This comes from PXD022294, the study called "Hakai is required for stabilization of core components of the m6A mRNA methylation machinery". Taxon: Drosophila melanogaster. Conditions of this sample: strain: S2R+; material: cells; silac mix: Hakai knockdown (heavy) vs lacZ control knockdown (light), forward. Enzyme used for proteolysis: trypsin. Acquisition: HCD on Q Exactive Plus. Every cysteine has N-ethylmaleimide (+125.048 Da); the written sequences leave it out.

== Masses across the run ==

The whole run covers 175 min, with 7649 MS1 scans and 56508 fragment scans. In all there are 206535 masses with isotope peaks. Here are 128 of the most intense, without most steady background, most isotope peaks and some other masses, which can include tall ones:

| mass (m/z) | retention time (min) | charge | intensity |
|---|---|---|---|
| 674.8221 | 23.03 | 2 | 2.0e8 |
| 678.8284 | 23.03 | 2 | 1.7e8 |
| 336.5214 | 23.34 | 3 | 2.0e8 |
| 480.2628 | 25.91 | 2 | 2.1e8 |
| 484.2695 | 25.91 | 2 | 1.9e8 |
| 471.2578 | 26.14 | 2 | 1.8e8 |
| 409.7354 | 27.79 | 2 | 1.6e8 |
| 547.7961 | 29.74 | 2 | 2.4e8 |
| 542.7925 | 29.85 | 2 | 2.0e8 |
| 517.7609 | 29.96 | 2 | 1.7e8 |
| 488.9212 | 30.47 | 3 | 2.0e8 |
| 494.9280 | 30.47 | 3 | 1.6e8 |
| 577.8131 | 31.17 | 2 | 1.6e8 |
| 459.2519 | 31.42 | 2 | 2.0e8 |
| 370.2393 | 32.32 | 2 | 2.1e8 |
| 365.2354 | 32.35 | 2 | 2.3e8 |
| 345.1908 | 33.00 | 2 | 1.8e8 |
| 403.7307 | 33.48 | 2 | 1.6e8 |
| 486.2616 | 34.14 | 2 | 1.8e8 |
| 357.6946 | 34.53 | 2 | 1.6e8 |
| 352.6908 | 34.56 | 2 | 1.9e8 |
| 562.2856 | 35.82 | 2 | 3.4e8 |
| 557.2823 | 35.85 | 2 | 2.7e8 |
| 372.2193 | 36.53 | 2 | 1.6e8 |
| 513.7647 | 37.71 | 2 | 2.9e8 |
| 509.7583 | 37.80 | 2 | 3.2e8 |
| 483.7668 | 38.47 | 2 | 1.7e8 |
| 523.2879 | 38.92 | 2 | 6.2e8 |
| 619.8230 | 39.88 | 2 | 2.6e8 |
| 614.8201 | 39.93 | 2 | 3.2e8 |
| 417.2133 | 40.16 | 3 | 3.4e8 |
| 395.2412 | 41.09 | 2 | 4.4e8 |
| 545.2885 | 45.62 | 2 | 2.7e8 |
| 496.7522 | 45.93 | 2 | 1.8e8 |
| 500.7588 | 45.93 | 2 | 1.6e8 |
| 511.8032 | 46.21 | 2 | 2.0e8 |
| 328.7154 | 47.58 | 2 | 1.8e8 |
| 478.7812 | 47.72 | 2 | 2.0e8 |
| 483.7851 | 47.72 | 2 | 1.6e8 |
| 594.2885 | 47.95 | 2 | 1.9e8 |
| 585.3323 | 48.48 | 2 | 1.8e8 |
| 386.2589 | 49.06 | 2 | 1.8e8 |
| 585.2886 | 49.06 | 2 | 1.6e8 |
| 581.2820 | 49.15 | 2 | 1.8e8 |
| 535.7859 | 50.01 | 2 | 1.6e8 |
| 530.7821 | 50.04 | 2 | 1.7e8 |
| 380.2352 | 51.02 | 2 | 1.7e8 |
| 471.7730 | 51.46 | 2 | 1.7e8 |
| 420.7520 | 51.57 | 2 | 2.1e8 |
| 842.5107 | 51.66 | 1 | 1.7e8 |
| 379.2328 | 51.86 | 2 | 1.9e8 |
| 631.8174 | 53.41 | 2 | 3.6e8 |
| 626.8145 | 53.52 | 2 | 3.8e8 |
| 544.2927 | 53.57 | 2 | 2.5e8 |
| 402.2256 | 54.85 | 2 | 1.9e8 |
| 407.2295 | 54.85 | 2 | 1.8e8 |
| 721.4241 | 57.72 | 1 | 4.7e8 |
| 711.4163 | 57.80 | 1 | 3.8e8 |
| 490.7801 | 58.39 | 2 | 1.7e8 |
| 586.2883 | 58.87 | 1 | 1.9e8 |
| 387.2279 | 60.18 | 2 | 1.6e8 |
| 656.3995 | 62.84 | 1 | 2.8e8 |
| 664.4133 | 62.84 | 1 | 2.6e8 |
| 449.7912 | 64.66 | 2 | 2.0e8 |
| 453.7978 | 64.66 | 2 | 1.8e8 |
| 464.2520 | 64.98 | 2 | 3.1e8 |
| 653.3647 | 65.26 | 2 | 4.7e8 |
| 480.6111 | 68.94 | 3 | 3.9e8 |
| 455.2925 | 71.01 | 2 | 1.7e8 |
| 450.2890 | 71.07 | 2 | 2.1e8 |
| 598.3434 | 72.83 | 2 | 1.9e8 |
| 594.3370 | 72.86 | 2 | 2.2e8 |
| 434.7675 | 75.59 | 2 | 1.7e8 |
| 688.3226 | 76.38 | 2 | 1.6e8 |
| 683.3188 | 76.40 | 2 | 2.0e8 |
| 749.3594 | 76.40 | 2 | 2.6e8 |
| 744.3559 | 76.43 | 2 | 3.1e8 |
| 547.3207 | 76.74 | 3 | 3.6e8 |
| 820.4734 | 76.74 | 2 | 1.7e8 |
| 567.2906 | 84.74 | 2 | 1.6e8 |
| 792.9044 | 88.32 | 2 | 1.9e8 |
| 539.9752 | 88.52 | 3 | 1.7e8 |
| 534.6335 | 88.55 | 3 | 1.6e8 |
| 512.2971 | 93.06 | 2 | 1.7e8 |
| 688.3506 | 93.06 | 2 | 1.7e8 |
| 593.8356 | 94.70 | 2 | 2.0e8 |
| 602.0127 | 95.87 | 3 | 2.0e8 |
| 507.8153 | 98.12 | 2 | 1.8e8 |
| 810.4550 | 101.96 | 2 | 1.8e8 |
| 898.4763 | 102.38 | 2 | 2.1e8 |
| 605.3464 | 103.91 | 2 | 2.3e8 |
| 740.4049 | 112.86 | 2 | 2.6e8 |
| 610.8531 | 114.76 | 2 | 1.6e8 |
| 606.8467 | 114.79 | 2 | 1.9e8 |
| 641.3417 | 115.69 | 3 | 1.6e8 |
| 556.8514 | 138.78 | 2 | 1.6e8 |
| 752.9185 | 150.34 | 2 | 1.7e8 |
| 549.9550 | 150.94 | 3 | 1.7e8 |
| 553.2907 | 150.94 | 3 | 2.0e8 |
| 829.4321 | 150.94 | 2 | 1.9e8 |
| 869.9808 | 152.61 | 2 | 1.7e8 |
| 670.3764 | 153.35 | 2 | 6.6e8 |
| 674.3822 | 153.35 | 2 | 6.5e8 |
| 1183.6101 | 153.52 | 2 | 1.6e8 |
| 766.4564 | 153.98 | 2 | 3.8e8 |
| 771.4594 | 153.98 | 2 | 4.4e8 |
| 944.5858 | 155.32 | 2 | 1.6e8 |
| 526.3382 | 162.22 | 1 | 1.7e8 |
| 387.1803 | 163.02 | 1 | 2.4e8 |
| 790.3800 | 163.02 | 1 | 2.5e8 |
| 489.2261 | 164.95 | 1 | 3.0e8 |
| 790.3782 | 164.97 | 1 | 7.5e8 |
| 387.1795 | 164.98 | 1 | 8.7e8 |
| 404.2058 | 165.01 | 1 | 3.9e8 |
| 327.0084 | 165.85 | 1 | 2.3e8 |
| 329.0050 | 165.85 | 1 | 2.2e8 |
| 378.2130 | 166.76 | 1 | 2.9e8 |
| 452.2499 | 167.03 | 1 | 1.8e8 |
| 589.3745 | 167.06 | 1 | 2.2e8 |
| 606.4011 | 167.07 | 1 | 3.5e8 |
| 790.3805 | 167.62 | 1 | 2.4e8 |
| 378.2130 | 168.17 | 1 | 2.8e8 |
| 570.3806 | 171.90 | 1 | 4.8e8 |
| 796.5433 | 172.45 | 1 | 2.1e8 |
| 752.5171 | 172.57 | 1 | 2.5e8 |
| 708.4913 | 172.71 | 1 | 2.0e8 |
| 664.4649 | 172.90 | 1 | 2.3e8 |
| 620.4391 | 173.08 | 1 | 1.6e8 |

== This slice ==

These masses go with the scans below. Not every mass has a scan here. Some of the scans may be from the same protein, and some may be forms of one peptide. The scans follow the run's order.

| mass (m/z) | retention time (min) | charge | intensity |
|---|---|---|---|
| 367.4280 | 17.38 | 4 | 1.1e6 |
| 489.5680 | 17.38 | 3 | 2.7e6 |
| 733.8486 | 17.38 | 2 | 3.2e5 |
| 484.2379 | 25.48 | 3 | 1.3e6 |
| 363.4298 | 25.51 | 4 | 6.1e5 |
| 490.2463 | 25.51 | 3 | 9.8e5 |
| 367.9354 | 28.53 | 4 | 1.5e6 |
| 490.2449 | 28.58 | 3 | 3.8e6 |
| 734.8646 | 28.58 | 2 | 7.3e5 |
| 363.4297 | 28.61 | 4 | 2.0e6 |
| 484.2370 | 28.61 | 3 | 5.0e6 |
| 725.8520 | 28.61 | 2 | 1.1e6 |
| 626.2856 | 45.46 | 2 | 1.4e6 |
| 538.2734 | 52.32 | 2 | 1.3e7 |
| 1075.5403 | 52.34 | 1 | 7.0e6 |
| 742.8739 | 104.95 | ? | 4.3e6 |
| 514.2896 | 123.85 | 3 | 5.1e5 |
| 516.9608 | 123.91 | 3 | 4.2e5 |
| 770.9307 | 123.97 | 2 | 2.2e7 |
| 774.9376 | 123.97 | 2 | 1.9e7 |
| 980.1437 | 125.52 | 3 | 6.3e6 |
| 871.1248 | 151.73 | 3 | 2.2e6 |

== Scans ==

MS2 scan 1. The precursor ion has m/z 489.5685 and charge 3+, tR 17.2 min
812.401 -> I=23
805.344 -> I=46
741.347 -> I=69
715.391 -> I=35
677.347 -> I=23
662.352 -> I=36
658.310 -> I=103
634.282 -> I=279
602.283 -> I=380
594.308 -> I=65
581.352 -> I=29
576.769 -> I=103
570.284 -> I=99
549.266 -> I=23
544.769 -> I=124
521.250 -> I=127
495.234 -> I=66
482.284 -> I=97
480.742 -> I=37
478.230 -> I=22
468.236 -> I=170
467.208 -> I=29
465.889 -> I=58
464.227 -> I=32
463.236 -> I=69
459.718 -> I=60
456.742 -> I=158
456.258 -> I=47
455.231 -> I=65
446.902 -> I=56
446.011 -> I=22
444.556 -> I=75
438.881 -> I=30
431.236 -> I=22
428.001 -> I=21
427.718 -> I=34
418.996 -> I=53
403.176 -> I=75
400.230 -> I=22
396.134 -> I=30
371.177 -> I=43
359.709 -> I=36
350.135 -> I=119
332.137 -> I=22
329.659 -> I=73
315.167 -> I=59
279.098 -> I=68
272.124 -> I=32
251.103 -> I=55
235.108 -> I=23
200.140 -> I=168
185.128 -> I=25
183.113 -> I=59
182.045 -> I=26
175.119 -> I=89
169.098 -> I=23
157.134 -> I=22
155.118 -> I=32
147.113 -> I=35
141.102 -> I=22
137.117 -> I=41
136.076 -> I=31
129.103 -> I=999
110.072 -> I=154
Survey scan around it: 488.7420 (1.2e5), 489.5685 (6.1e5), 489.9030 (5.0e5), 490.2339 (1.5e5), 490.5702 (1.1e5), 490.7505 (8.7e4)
Candidate sequences: {"AKDYAIM[+15.9949]HGAAM[+15.9949]R": 0.99}
From: Glutathione synthetase (Gss2, Q86B44)
Fragment matches: y1 175.12, y4 464.23, y5 521.25, y6 658.31, y6(2+) 329.66, y7 805.34, y7(2+) 403.18, y8(2+) 459.72, y9(2+) 495.23, y10(2+) 576.77, y11(2+) 634.28, y12(3+) 465.89, b2 200.14, b3 315.17, b4 478.23, b5 549.27, b6 662.35, y4-CH4SO 400.23, y6-CH4SO 594.31, y7-CH4SO 741.35, y7-CH4SO(2+) 371.18, y8-CH4SO(2+) 427.72, y9-CH4SO(2+) 463.24, y10-CH4SO(2+) 544.77, y11-CH4SO(2+) 602.28, b2-NH3 183.11, precursor-CH4SO(3+) 468.24, int. DYA 350.14, immonium H 110.07, immonium Y 136.08

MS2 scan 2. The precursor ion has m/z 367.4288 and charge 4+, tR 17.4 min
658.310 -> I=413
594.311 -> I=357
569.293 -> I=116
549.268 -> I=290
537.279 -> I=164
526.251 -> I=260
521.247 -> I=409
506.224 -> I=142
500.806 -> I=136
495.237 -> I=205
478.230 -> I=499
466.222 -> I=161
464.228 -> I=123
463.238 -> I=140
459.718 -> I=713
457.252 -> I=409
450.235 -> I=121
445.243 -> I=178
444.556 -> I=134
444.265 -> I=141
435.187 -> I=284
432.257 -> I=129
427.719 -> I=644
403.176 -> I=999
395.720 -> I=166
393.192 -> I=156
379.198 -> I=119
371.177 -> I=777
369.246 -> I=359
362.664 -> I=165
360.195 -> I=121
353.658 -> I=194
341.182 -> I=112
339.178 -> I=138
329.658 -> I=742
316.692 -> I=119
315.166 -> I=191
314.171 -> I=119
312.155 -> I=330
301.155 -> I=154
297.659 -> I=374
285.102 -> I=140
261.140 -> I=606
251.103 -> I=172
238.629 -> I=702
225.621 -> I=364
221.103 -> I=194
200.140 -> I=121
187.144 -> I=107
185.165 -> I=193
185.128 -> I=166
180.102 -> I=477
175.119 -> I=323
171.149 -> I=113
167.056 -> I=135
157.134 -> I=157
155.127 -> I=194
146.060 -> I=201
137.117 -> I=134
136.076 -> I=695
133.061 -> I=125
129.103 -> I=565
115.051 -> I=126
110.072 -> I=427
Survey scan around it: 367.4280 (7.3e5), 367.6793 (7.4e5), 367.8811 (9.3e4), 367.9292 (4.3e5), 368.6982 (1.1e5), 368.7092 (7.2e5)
The same neutral mass as scan 1, in a different charge state and at about the same time. Recurring here: scan 1's y1, y4, y5, y6, y6(2+), y7(2+), y8(2+) and y9(2+).
Candidate sequences: {"AKDYAIM[+15.9949]HGAAM[+15.9949]R": 0.99}
From: Glutathione synthetase (Gss2, Q86B44)
Fragment matches: y1 175.12, y3 393.19, y4 464.23, y5 521.25, y6 658.31, y6(2+) 329.66, y7(2+) 403.18, y8(2+) 459.72, y9(2+) 495.24, b2 200.14, b3 315.17, b4 478.23, b5 549.27, y5-CH4SO 457.25, y6-CH4SO 594.31, y6-CH4SO(2+) 297.66, y7-CH4SO(2+) 371.18, y8-CH4SO(2+) 427.72, y9-CH4SO(2+) 463.24, a4 450.24, immonium H 110.07, immonium Y 136.08

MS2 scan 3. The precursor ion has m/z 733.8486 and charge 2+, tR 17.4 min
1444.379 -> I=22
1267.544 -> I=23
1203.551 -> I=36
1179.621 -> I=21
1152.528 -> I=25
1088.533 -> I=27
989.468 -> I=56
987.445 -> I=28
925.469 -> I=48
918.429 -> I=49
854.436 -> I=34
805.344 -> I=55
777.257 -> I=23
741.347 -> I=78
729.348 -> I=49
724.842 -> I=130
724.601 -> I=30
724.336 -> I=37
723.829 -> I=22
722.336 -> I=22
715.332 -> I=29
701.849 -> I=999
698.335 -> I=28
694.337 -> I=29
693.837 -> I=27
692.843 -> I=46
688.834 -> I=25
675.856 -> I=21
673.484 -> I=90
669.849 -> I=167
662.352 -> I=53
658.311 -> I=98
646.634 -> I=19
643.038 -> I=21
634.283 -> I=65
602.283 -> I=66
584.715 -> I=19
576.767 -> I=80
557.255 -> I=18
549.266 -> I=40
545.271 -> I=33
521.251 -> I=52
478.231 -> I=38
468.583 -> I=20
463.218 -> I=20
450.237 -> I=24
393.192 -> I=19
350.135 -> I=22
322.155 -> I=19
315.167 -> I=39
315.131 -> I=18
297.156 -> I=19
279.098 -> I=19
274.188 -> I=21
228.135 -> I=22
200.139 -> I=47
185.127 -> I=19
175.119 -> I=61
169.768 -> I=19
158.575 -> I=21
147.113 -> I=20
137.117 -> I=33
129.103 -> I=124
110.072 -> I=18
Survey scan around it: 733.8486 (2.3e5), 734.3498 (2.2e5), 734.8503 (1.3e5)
Same neutral mass as scan 1, at another charge and at about the same time. Shared peaks include that scan's b5, b6, y1, y5, y6, y7, y10(2+) and y11(2+).
Candidate sequences: {"AKDYAIM[+15.9949]HGAAM[+15.9949]R": 0.99}
From: Glutathione synthetase (Gss2, Q86B44)
Fragment matches: y1 175.12, y2 322.16, y3 393.19, y5 521.25, y6 658.31, y7 805.34, y8 918.43, y9 989.47, y10 1152.53, y10(2+) 576.77, y11(2+) 634.28, y12(2+) 698.34, b2 200.14, b3 315.17, b4 478.23, b5 549.27, b6 662.35, y7-CH4SO 741.35, y8-CH4SO 854.44, y9-CH4SO 925.47, y10-CH4SO 1088.53, y11-CH4SO(2+) 602.28, b3-H2O 297.16, a4 450.24, precursor-CH4SO(2+) 701.85, precursor-H2O(2+) 724.84, int. DYA 350.14, int. DYAI 463.22, immonium H 110.07

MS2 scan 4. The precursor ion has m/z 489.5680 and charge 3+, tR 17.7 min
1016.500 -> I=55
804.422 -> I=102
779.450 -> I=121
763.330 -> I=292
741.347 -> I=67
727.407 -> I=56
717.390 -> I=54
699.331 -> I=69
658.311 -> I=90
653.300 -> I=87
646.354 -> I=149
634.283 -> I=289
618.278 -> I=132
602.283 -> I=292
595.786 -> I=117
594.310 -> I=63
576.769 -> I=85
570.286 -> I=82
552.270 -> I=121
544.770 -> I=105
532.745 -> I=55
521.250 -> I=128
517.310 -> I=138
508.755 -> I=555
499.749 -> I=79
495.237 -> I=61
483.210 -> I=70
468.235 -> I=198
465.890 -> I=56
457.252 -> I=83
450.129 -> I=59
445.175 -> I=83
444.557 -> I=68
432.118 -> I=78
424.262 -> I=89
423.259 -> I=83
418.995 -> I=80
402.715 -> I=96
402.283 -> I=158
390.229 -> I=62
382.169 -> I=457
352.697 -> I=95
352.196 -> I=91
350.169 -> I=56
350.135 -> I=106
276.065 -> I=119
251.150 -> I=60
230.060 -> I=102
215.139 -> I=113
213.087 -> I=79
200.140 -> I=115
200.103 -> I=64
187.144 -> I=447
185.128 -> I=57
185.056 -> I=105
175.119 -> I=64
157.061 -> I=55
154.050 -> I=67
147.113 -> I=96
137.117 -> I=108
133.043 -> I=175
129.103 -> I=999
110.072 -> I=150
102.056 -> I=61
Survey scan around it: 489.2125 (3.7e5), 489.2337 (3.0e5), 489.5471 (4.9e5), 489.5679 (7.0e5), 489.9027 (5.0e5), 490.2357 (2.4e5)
Same neutral mass as scan 3, at another charge and at about the same time. The peaks in common include that scan's b2, y1, y5, y6, y10(2+) and y11(2+).
Candidate sequences: {"AKDYAIM[+15.9949]HGAAM[+15.9949]R": 0.90}
From: Glutathione synthetase (Gss2, Q86B44)
Fragment matches: y1 175.12, y5 521.25, y6 658.31, y9(2+) 495.24, y10(2+) 576.77, y11(2+) 634.28, y12(3+) 465.89, b2 200.14, y5-CH4SO 457.25, y6-CH4SO 594.31, y7-CH4SO 741.35, y10-CH4SO(2+) 544.77, y11-CH4SO(2+) 602.28, precursor-CH4SO(3+) 468.24, immonium H 110.07

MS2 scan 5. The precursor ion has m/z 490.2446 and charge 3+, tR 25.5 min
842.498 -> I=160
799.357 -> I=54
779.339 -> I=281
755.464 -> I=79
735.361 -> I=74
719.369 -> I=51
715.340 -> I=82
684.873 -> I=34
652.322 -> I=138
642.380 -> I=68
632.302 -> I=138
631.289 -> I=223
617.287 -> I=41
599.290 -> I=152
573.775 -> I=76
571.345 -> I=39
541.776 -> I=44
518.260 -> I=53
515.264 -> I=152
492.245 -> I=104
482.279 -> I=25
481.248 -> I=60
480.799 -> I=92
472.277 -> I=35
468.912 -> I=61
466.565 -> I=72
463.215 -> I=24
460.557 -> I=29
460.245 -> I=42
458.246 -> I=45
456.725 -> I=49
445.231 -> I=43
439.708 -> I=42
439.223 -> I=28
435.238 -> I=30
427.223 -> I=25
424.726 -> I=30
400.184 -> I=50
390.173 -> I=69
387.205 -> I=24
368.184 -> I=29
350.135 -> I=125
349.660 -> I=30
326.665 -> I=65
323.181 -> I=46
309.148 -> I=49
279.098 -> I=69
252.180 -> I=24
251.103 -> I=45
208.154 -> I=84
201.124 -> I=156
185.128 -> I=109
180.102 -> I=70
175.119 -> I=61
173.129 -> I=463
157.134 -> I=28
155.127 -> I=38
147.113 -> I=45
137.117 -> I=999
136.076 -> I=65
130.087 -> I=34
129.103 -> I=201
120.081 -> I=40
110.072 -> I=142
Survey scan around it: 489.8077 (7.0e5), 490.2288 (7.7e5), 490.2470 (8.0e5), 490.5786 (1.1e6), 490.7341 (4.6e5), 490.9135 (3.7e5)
Candidate sequences: {"AK[+8.0142]DYAIM[+15.9949]HGAAMR[+10.0083]": 0.99}
From: Glutathione synthetase (Gss2, Q86B44)
Fragment matches: y1 185.13, y3 387.21, y4 458.25, y5 515.26, y6 652.32, y6(2+) 326.67, y7 799.36, y7(2+) 400.18, y8(2+) 456.73, y9(2+) 492.25, y10(2+) 573.78, y11(2+) 631.29, y12(3+) 466.57, b2 208.15, b3 323.18, y7-CH4SO 735.36, y7-CH4SO(2+) 368.18, y8-CH4SO(2+) 424.73, y9-CH4SO(2+) 460.25, y10-CH4SO(2+) 541.78, y11-CH4SO(2+) 599.29, precursor-CH4SO(3+) 468.91, int. DYA 350.14, immonium H 110.07, immonium Y 136.08

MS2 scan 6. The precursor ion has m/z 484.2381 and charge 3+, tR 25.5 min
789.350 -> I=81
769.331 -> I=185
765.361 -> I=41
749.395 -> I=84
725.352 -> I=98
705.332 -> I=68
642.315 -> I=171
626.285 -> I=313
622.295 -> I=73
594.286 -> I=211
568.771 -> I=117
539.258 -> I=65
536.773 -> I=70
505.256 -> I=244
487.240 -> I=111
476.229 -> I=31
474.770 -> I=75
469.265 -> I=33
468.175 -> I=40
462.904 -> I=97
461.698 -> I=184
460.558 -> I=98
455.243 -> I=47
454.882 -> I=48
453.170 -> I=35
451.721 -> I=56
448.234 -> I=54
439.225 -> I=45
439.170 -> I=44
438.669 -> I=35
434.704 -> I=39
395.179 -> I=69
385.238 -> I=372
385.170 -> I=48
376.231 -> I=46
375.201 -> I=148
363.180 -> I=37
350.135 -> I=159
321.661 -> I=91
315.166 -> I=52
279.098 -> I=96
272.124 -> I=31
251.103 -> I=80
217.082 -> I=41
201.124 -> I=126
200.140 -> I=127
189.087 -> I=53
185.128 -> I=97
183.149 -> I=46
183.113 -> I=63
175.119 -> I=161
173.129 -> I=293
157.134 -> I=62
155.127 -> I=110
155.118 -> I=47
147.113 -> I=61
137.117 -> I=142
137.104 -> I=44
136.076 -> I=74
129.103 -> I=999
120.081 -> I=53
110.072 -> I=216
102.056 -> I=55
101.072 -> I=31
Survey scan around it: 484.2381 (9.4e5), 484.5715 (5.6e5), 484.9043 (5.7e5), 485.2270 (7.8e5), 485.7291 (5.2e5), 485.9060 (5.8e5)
Against scan 4, this peptide measures about 15.99 Da lighter. Shared peaks include that scan's b2 and y1. Moved by the same mass, divided by the ion's charge: scan 4's y5 to 505.26, y6 to 642.32, y9(2+) to 487.24, y10(2+) to 568.77, y11(2+) to 626.29.
Candidate sequences: {"AKDYAIM[+15.9949]HGAAMR": 0.99}
From: Glutathione synthetase (Gss2, Q86B44)
Fragment matches: y1 175.12, y4 448.23, y5 505.26, y6 642.32, y6(2+) 321.66, y7 789.35, y7(2+) 395.18, y8(2+) 451.72, y9(2+) 487.24, y10(2+) 568.77, y11(2+) 626.29, y12(3+) 460.56, b2 200.14, b3 315.17, y7-CH4SO 725.35, y7-CH4SO(2+) 363.18, y9-CH4SO(2+) 455.24, y10-CH4SO(2+) 536.77, y11-CH4SO(2+) 594.29, b2-NH3 183.11, precursor-CH4SO(3+) 462.90, int. DYA 350.14, immonium H 110.07, immonium Y 136.08

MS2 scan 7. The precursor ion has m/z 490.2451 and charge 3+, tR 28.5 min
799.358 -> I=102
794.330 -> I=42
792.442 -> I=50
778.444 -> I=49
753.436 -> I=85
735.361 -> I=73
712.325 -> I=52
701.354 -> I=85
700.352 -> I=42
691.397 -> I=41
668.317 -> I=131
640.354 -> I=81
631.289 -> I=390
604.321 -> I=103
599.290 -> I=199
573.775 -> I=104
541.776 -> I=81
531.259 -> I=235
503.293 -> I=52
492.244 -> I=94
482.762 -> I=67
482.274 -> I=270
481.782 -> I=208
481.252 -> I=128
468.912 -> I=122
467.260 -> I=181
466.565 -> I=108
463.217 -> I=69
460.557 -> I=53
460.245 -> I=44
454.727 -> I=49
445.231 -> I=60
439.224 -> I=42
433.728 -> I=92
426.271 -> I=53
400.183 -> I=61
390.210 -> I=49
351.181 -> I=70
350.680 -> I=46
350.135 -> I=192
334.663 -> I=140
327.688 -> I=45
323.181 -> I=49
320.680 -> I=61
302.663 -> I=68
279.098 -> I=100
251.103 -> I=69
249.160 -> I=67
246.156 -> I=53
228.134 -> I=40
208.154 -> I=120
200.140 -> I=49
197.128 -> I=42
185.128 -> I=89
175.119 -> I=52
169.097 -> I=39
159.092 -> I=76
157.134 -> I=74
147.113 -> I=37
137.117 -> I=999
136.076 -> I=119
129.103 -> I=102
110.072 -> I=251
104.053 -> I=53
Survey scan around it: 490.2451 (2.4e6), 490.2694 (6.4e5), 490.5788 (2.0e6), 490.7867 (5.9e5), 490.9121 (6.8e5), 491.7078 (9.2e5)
The same precursor as scan 5, but 3 min later. A modification may sit on another residue here, which would move the fragments between the two sites. The peaks in common include that scan's b3, y1, y7, y7(2+), y9(2+), y10(2+), y11(2+) and y12(3+).
Candidate sequences: {"AK[+8.0142]DYAIMHGAAM[+15.9949]R[+10.0083]": 0.99}
From: Glutathione synthetase (Gss2, Q86B44)
Fragment matches: y1 185.13, y5 531.26, y6 668.32, y6(2+) 334.66, y7 799.36, y7(2+) 400.18, y9(2+) 492.24, y10(2+) 573.78, y11(2+) 631.29, y12(3+) 466.57, b2 208.15, b3 323.18, y5-CH4SO 467.26, y6-CH4SO 604.32, y6-CH4SO(2+) 302.66, y7-CH4SO 735.36, y9-CH4SO(2+) 460.25, y10-CH4SO(2+) 541.78, y11-CH4SO(2+) 599.29, precursor-CH4SO(3+) 468.91, int. DYA 350.14, int. DYAI 463.22, immonium M 104.05, immonium H 110.07, immonium Y 136.08

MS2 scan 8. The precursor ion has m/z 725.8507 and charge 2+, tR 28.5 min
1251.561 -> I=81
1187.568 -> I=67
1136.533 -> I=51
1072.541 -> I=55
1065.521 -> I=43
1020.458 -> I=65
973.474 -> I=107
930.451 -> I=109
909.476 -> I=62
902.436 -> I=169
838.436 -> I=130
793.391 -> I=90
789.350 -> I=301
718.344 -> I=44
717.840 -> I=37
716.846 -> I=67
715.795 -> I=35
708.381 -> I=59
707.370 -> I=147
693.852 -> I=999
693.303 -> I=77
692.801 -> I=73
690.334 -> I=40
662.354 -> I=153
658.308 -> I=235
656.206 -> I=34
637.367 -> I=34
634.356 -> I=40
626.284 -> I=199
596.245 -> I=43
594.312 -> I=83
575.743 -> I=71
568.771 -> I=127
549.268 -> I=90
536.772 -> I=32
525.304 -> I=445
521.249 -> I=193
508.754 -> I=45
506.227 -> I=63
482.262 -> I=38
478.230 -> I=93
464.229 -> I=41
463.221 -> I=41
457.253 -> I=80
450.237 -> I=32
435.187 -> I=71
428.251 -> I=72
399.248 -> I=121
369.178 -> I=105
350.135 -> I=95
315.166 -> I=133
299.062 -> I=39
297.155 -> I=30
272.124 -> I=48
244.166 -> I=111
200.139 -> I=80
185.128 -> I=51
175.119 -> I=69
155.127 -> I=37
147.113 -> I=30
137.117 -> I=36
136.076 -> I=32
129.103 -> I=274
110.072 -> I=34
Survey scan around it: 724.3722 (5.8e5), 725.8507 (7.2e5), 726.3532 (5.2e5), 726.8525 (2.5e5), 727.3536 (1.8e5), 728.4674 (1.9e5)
The same neutral mass as scan 6, at another charge, but 3 min later. A modification may sit on another residue here, which would move the fragments between the two sites. Shared peaks include scan 6's b2, b3, y1, y7, y10(2+) and y11(2+).
Candidate sequences: {"AKDYAIMHGAAM[+15.9949]R": 0.99}
From: Glutathione synthetase (Gss2, Q86B44)
Fragment matches: y1 175.12, y4 464.23, y5 521.25, y6 658.31, y7 789.35, y8 902.44, y9 973.47, y10 1136.53, y10(2+) 568.77, y11 1251.56, y11(2+) 626.28, y12(2+) 690.33, b2 200.14, b3 315.17, b4 478.23, b5 549.27, b6 662.35, b7 793.39, b8 930.45, y5-CH4SO 457.25, y6-CH4SO 594.31, y8-CH4SO 838.44, y9-CH4SO 909.48, y10-CH4SO 1072.54, y10-CH4SO(2+) 536.77, y11-CH4SO 1187.57, b3-H2O 297.16, a4 450.24, a6 634.36, precursor-CH4SO(2+) 693.85, precursor-H2O(2+) 716.85, int. DYA 350.14, int. DYAI 463.22, immonium H 110.07, immonium Y 136.08

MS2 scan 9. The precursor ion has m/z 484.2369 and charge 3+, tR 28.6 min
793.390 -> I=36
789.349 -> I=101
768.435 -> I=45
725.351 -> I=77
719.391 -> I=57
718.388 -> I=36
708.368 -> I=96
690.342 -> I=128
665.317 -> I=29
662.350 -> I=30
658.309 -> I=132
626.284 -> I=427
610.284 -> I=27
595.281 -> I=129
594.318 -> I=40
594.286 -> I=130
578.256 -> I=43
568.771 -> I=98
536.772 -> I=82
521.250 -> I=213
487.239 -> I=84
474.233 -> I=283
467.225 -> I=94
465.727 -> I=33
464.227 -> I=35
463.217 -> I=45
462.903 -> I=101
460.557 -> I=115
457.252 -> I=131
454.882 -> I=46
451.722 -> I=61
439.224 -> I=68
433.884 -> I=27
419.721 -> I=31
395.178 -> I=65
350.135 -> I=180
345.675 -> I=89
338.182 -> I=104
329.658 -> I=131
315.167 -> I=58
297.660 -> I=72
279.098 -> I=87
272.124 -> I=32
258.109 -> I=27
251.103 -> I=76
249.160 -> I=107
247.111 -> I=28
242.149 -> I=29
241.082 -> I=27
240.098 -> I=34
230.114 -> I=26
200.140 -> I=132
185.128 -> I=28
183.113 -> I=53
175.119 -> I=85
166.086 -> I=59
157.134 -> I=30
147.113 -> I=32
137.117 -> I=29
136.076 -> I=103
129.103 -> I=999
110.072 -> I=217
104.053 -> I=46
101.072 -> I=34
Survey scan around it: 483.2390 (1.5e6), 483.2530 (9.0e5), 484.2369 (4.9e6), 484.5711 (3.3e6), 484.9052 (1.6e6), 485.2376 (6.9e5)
The same neutral mass as scan 8, at another charge and at about the same time. Shared peaks include scan 8's b7, y1, y4, y5, y6, y7, y10(2+) and y11(2+).
Candidate sequences: {"AKDYAIMHGAAM[+15.9949]R": 0.99}
From: Glutathione synthetase (Gss2, Q86B44)
Fragment matches: y1 175.12, y4 464.23, y5 521.25, y6 658.31, y6(2+) 329.66, y7 789.35, y7(2+) 395.18, y8(2+) 451.72, y9(2+) 487.24, y10(2+) 568.77, y11(2+) 626.28, y12(3+) 460.56, b2 200.14, b3 315.17, b6 662.35, b7 793.39, b8(2+) 465.73, y5-CH4SO 457.25, y6-CH4SO(2+) 297.66, y7-CH4SO 725.35, y8-CH4SO(2+) 419.72, y10-CH4SO(2+) 536.77, y11-CH4SO(2+) 594.29, b2-NH3 183.11, precursor-CH4SO(3+) 462.90, int. DYA 350.14, int. DYAI 463.22, immonium M 104.05, immonium H 110.07, immonium Y 136.08

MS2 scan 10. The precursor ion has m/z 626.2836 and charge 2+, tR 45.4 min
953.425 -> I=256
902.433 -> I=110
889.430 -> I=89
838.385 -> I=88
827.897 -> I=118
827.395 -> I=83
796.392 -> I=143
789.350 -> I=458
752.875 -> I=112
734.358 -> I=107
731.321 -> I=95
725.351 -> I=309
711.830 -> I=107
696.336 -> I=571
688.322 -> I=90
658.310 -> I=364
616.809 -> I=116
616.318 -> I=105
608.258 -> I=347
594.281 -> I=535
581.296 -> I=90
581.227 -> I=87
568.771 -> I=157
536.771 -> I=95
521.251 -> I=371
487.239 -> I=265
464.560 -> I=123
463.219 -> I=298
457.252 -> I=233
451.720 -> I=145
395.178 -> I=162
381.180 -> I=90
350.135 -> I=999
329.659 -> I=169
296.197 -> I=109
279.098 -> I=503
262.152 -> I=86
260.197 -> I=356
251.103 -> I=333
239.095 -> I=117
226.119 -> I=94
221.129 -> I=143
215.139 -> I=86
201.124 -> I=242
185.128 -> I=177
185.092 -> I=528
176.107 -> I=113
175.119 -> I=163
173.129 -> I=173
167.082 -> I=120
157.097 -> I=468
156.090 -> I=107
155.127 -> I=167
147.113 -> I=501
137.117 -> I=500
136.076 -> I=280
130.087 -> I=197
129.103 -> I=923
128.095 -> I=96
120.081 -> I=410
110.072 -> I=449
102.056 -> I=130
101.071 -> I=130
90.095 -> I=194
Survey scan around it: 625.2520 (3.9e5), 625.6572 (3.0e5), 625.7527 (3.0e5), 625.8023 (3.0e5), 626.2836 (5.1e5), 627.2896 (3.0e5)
Against scan 8, this peptide measures about 199.13 Da lighter. Shared peaks include that scan's y1, y5, y6, y7, y8 and y10(2+). Shifted by that mass: scan 8's b4 to 279.10 (b2 here), b5 to 350.14 (b3 here), b6 to 463.22 (b4 here), b8 to 731.32 (b6 here).
Candidate sequences: {"DYAIMHGAAM[+15.9949]R": 0.99}
From: Glutathione synthetase (Gss2, Q86B44)
Fragment matches: y1 175.12, y5 521.25, y6 658.31, y6(2+) 329.66, y7 789.35, y7(2+) 395.18, y8 902.43, y8(2+) 451.72, y9(2+) 487.24, y10(2+) 568.77, b2 279.10, b3 350.14, b4 463.22, b6 731.32, y5-CH4SO 457.25, y7-CH4SO 725.35, y10-CH4SO(2+) 536.77, a2 251.10, precursor-CH4SO(2+) 594.28, immonium H 110.07, immonium Y 136.08

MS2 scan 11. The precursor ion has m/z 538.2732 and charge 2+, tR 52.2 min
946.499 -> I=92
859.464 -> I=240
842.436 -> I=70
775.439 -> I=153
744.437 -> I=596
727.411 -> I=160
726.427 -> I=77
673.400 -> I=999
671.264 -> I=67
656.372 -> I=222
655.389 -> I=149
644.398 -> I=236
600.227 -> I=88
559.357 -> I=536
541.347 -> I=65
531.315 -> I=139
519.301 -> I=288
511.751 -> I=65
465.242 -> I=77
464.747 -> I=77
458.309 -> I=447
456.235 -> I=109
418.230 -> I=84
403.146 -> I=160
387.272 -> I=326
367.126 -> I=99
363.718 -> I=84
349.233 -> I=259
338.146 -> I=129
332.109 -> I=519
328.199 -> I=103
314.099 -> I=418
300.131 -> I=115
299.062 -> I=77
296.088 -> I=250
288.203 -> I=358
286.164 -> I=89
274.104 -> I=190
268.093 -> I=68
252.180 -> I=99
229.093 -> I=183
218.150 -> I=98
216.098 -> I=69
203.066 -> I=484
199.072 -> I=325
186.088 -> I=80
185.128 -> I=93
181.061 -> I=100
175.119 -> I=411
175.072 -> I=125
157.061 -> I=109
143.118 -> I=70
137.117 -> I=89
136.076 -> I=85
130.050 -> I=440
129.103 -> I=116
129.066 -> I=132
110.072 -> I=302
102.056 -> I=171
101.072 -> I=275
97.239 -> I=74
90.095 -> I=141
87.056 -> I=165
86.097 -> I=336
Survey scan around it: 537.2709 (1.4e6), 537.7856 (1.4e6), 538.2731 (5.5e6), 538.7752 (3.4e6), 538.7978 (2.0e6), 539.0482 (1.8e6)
Candidate sequences: {"[+42.0106]-SSDANTAVLR": 0.99}
From: Glutathione synthetase (Gss2, Q86B44)
Fragment matches: y1 175.12, y2 288.20, y3 387.27, y4 458.31, y5 559.36, y6 673.40, y7 744.44, y8 859.46, y9 946.50, b1 130.05, b3 332.11, b4 403.15, y5-H2O 541.35, y6-H2O 655.39, y6-NH3 656.37, y6-H2O(2+) 328.20, y7-H2O 726.43, y7-NH3 727.41, y7-H2O(2+) 363.72, y8-NH3 842.44, y9-H2O(2+) 464.75, y9-NH3(2+) 465.24, b2-H2O 199.07, b3-H2O 314.10, b6-H2O 600.23, b7-H2O 671.26, a1 102.06, int. SD-CO 175.07, int. AN 186.09, int. SD 203.07, int. NT 216.10, int. SDA 274.10, immonium L/I 86.10, immonium N 87.06

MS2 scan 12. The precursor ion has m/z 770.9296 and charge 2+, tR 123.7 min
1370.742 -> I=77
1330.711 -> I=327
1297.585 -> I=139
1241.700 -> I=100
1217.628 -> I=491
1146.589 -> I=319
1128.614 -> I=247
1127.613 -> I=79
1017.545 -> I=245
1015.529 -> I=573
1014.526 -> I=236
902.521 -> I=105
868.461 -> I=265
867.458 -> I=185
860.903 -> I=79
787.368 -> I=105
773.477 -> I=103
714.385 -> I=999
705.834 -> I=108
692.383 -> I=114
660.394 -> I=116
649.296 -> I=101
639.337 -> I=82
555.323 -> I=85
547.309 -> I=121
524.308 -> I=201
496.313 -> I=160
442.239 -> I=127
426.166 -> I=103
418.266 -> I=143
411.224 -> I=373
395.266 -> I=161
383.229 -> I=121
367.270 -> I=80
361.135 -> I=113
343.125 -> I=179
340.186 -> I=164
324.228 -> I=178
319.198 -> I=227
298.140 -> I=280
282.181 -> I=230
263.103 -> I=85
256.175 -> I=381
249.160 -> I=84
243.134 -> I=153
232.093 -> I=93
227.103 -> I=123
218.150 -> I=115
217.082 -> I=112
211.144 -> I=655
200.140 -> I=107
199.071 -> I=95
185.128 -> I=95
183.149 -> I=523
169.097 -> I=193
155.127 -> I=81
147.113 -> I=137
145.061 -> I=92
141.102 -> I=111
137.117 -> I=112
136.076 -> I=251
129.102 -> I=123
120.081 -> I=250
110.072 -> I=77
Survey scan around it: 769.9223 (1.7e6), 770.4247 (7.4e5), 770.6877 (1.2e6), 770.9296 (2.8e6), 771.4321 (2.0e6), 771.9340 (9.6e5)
Candidate sequences: {"LPLAEDELLEVTAK": 0.99}
From: Glutathione synthetase (Gss2, Q86B44)
Fragment matches: y1 147.11, y2 218.15, y3 319.20, y4 418.27, y5 547.31, y6 660.39, y7 773.48, y8 902.52, y9 1017.55, y10 1146.59, y11 1217.63, y12 1330.71, y13(2+) 714.39, b2 211.14, b3 324.23, b4 395.27, b5 524.31, b6 639.34, y1-H2O 129.10, y2-H2O 200.14, a2 183.15, a4 367.27, a5 496.31, int. LA 185.13, int. EL 243.13, int. PLA 282.18
Further peaks fit a co-eluting peptide: APELIFGAINYTTK/2 at m/z 769.42, with b2 169.10, b3 298.14, b4 411.22, y8 867.46, y9 1014.53, y10 1127.61

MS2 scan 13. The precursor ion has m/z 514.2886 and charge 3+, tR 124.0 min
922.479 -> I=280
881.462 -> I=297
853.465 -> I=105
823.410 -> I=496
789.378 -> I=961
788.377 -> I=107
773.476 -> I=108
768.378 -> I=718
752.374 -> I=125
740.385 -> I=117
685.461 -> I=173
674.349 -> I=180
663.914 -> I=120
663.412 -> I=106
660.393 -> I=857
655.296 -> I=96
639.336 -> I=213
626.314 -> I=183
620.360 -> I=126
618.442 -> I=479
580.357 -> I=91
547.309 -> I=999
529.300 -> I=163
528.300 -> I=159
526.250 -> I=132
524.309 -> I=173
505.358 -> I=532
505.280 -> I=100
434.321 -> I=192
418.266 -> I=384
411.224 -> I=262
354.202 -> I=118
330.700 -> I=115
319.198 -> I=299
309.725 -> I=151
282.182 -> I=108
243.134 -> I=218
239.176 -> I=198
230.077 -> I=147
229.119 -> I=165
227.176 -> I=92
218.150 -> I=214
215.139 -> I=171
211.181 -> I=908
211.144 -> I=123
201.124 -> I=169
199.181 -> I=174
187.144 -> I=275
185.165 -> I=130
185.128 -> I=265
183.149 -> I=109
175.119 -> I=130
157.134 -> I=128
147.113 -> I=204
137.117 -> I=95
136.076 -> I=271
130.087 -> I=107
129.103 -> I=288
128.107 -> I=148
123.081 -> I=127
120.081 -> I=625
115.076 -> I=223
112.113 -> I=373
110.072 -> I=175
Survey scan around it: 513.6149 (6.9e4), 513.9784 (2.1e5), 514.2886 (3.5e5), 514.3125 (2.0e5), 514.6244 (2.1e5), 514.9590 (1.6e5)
Same neutral mass as scan 12, at another charge and at about the same time. Recurring here: scan 12's b6, y1, y2, y3, y4, y5, y6 and y7.
Candidate sequences: {"LPLAEDELLEVTAK": 0.99}
From: Glutathione synthetase (Gss2, Q86B44)
Fragment matches: y1 147.11, y2 218.15, y3 319.20, y4 418.27, y5 547.31, y6 660.39, y6(2+) 330.70, y7 773.48, b2 211.14, b5 524.31, b6 639.34, b7 768.38, b8 881.46, y1-H2O 129.10, y1-NH3 130.09, y2-NH3 201.12, y5-H2O 529.30, a2 183.15, a7 740.39, a8 853.47, int. PLA 282.18, int. PLAE 411.22, int. PLAED 526.25, int. PLAEDE 655.30

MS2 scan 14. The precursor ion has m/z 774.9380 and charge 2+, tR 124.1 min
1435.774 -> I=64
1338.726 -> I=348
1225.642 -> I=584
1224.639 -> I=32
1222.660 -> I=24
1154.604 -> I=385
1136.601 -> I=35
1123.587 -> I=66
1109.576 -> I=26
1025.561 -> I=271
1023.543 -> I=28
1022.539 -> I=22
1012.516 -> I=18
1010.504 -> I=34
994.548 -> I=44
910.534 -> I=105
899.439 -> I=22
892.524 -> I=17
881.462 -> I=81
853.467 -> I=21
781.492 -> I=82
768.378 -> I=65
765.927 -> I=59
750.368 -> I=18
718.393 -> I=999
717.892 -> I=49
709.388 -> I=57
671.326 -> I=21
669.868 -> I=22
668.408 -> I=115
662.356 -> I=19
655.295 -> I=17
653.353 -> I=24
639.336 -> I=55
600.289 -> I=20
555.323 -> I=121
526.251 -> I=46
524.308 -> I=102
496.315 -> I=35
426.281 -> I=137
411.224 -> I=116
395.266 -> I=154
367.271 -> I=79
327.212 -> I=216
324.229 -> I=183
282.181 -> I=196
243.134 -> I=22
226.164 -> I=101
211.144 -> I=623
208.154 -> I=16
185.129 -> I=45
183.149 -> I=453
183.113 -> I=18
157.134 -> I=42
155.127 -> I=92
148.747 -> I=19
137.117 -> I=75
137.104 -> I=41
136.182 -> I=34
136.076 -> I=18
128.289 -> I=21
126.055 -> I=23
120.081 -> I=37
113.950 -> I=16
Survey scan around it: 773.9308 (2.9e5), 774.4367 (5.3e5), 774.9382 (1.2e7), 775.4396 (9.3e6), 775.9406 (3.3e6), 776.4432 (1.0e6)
Compared with scan 12, the neutral mass is about 8.02 Da heavier. Recurring here: that scan's b2, b3, b4, b5 and b6. Moved by the same mass: scan 12's y1 to 155.13, y2 to 226.16, y3 to 327.21, y4 to 426.28, y5 to 555.32.
Candidate sequences: {"LPLAEDELLEVTAK[+8.0142]": 0.99}
From: Glutathione synthetase (Gss2, Q86B44)
Fragment matches: y1 155.13, y2 226.16, y3 327.21, y4 426.28, y5 555.32, y6 668.41, y7 781.49, y8 910.53, y9 1025.56, y10 1154.60, y11 1225.64, y12 1338.73, y12(2+) 669.87, y13 1435.77, y13(2+) 718.39, b2 211.14, b3 324.23, b4 395.27, b5 524.31, b6 639.34, b7 768.38, b8 881.46, b9 994.55, b10 1123.59, b11 1222.66, y1-H2O 137.12, y2-H2O 208.15, y8-H2O 892.52, y10-H2O 1136.60, y13-H2O(2+) 709.39, b7-H2O 750.37, a2 183.15, a4 367.27, a5 496.32, a8 853.47, precursor-H2O(2+) 765.93, int. LA-CO 157.13, int. LA 185.13, int. EL 243.13, int. PLA 282.18, int. PLAE 411.22, int. PLAED 526.25, int. PLAEDE 655.30

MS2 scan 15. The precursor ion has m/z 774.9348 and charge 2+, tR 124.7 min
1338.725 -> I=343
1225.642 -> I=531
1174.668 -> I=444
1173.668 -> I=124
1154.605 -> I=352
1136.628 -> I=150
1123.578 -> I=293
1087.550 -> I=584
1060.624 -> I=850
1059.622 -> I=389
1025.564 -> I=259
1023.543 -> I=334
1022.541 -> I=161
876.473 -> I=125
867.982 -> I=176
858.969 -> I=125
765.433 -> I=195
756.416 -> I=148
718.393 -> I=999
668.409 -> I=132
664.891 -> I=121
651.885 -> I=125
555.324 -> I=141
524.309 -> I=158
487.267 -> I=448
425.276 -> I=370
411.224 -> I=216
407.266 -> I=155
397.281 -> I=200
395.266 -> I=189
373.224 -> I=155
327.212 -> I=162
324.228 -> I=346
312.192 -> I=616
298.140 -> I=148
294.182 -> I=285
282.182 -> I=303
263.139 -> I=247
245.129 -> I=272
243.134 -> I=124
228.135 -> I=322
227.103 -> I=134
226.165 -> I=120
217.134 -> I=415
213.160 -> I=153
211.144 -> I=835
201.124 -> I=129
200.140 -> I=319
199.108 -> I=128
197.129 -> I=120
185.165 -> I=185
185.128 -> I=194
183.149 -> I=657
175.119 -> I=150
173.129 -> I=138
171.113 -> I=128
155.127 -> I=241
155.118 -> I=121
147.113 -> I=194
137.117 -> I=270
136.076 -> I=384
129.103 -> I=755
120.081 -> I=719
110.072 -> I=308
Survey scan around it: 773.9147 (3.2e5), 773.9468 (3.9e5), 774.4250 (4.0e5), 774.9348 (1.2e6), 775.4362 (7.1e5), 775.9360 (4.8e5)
The same precursor as scan 14. Recurring here: scan 14's y3, y5, y6, y9, y10, y11, y12 and y13(2+).
Candidate sequences: {"LPLAEDELLEVTAK[+8.0142]": 0.99}
From: Glutathione synthetase (Gss2, Q86B44)
Fragment matches: y1 155.13, y2 226.17, y3 327.21, y5 555.32, y6 668.41, y9 1025.56, y10 1154.61, y11 1225.64, y12 1338.73, y13(2+) 718.39, b2 211.14, b3 324.23, b4 395.27, b5 524.31, y1-H2O 137.12, a2 183.15, int. PLA 282.18, int. PLAE 411.22

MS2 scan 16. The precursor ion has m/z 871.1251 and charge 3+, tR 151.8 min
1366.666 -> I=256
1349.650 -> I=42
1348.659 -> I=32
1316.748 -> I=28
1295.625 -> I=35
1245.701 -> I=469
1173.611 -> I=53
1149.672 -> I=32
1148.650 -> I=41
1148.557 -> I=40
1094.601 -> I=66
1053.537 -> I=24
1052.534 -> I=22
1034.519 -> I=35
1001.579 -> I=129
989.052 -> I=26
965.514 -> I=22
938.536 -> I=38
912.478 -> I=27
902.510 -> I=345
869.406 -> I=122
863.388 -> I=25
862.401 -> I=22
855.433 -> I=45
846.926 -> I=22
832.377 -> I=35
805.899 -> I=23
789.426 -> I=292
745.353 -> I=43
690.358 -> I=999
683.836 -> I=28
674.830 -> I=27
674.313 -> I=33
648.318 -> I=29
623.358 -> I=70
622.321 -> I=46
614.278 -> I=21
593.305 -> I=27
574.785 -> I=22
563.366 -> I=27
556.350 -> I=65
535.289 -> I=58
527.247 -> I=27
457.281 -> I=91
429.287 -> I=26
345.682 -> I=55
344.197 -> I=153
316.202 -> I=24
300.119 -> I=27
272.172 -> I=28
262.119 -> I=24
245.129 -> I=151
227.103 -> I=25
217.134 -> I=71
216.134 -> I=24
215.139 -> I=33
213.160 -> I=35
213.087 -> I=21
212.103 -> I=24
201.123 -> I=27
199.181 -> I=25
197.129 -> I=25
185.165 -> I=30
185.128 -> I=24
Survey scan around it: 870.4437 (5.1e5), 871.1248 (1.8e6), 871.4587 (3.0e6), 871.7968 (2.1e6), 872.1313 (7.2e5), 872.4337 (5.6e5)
Candidate sequences: {"SKTAFSPDSLNFAPFVLVPSSFPR": 0.99}
From: Glutathione synthetase (Gss2, Q86B44)
Fragment matches: y2 272.17, y5 593.31, y6 690.36, y6(2+) 345.68, y7 789.43, y8 902.51, y9 1001.58, y10 1148.65, y11 1245.70, y11(2+) 623.36, y12 1316.75, b2 216.13, b5 535.29, b6 622.32, b10 1034.52, b11 1148.56, b11(2+) 574.79, b12 1295.63, b12(2+) 648.32, b13 1366.67, b13(2+) 683.84, b15(2+) 805.90, b16(2+) 855.43, y4-NH3(2+) 245.13, b13-H2O 1348.66, b13-NH3 1349.65, b13-H2O(2+) 674.83, b16-NH3(2+) 846.93, int. VL-CO 185.17, int. VP 197.13, int. SL 201.12, int. PD 213.09, int. VL 213.16, int. NF 262.12, int. SPD 300.12, int. PFV 344.20, int. PFVL 457.28, int. PDSLN 527.25, int. PFVLV 556.35, int. PDSLNF 674.31

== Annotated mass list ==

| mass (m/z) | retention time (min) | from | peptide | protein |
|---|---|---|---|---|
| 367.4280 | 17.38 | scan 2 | AKDYAIM[+15.9949]HGAAM[+15.9949]R | Gss2 |
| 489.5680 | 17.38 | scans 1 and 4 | AKDYAIM[+15.9949]HGAAM[+15.9949]R | Gss2 |
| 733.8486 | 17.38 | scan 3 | AKDYAIM[+15.9949]HGAAM[+15.9949]R | Gss2 |
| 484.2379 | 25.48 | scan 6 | AKDYAIM[+15.9949]HGAAMR | Gss2 |
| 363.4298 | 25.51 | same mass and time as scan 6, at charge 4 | AKDYAIM[+15.9949]HGAAMR | Gss2 |
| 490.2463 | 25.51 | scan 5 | AK[+8.0142]DYAIM[+15.9949]HGAAMR[+10.0083] | Gss2 |
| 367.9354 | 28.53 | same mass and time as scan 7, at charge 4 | AK[+8.0142]DYAIMHGAAM[+15.9949]R[+10.0083] | Gss2 |
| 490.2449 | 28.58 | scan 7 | AK[+8.0142]DYAIMHGAAM[+15.9949]R[+10.0083] | Gss2 |
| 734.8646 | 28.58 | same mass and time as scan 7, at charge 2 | AK[+8.0142]DYAIMHGAAM[+15.9949]R[+10.0083] | Gss2 |
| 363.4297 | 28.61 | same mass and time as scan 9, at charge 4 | AKDYAIMHGAAM[+15.9949]R | Gss2 |
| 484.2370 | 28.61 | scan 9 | AKDYAIMHGAAM[+15.9949]R | Gss2 |
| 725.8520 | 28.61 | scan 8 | AKDYAIMHGAAM[+15.9949]R | Gss2 |
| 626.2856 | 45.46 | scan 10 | DYAIMHGAAM[+15.9949]R | Gss2 |
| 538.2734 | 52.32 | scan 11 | [+42.0106]-SSDANTAVLR | Gss2 |
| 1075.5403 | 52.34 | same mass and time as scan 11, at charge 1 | [+42.0106]-SSDANTAVLR | Gss2 |
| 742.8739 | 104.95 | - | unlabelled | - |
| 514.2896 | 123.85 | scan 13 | LPLAEDELLEVTAK | Gss2 |
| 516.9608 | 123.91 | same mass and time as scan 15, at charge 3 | LPLAEDELLEVTAK[+8.0142] | Gss2 |
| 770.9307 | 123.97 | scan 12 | LPLAEDELLEVTAK | Gss2 |
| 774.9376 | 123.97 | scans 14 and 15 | LPLAEDELLEVTAK[+8.0142] | Gss2 |
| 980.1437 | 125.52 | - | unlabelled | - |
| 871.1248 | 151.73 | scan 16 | SKTAFSPDSLNFAPFVLVPSSFPR | Gss2 |

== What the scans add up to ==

- Scans 1, 2, 3, 4, 5, 6, 7, 8, 9, 10, 11, 12, 13, 14, 15 and 16: 5 peptides of Glutathione synthetase (Gss2, Q86B44). These scans cover residues 2-11 and 16-66 of its 562 residues.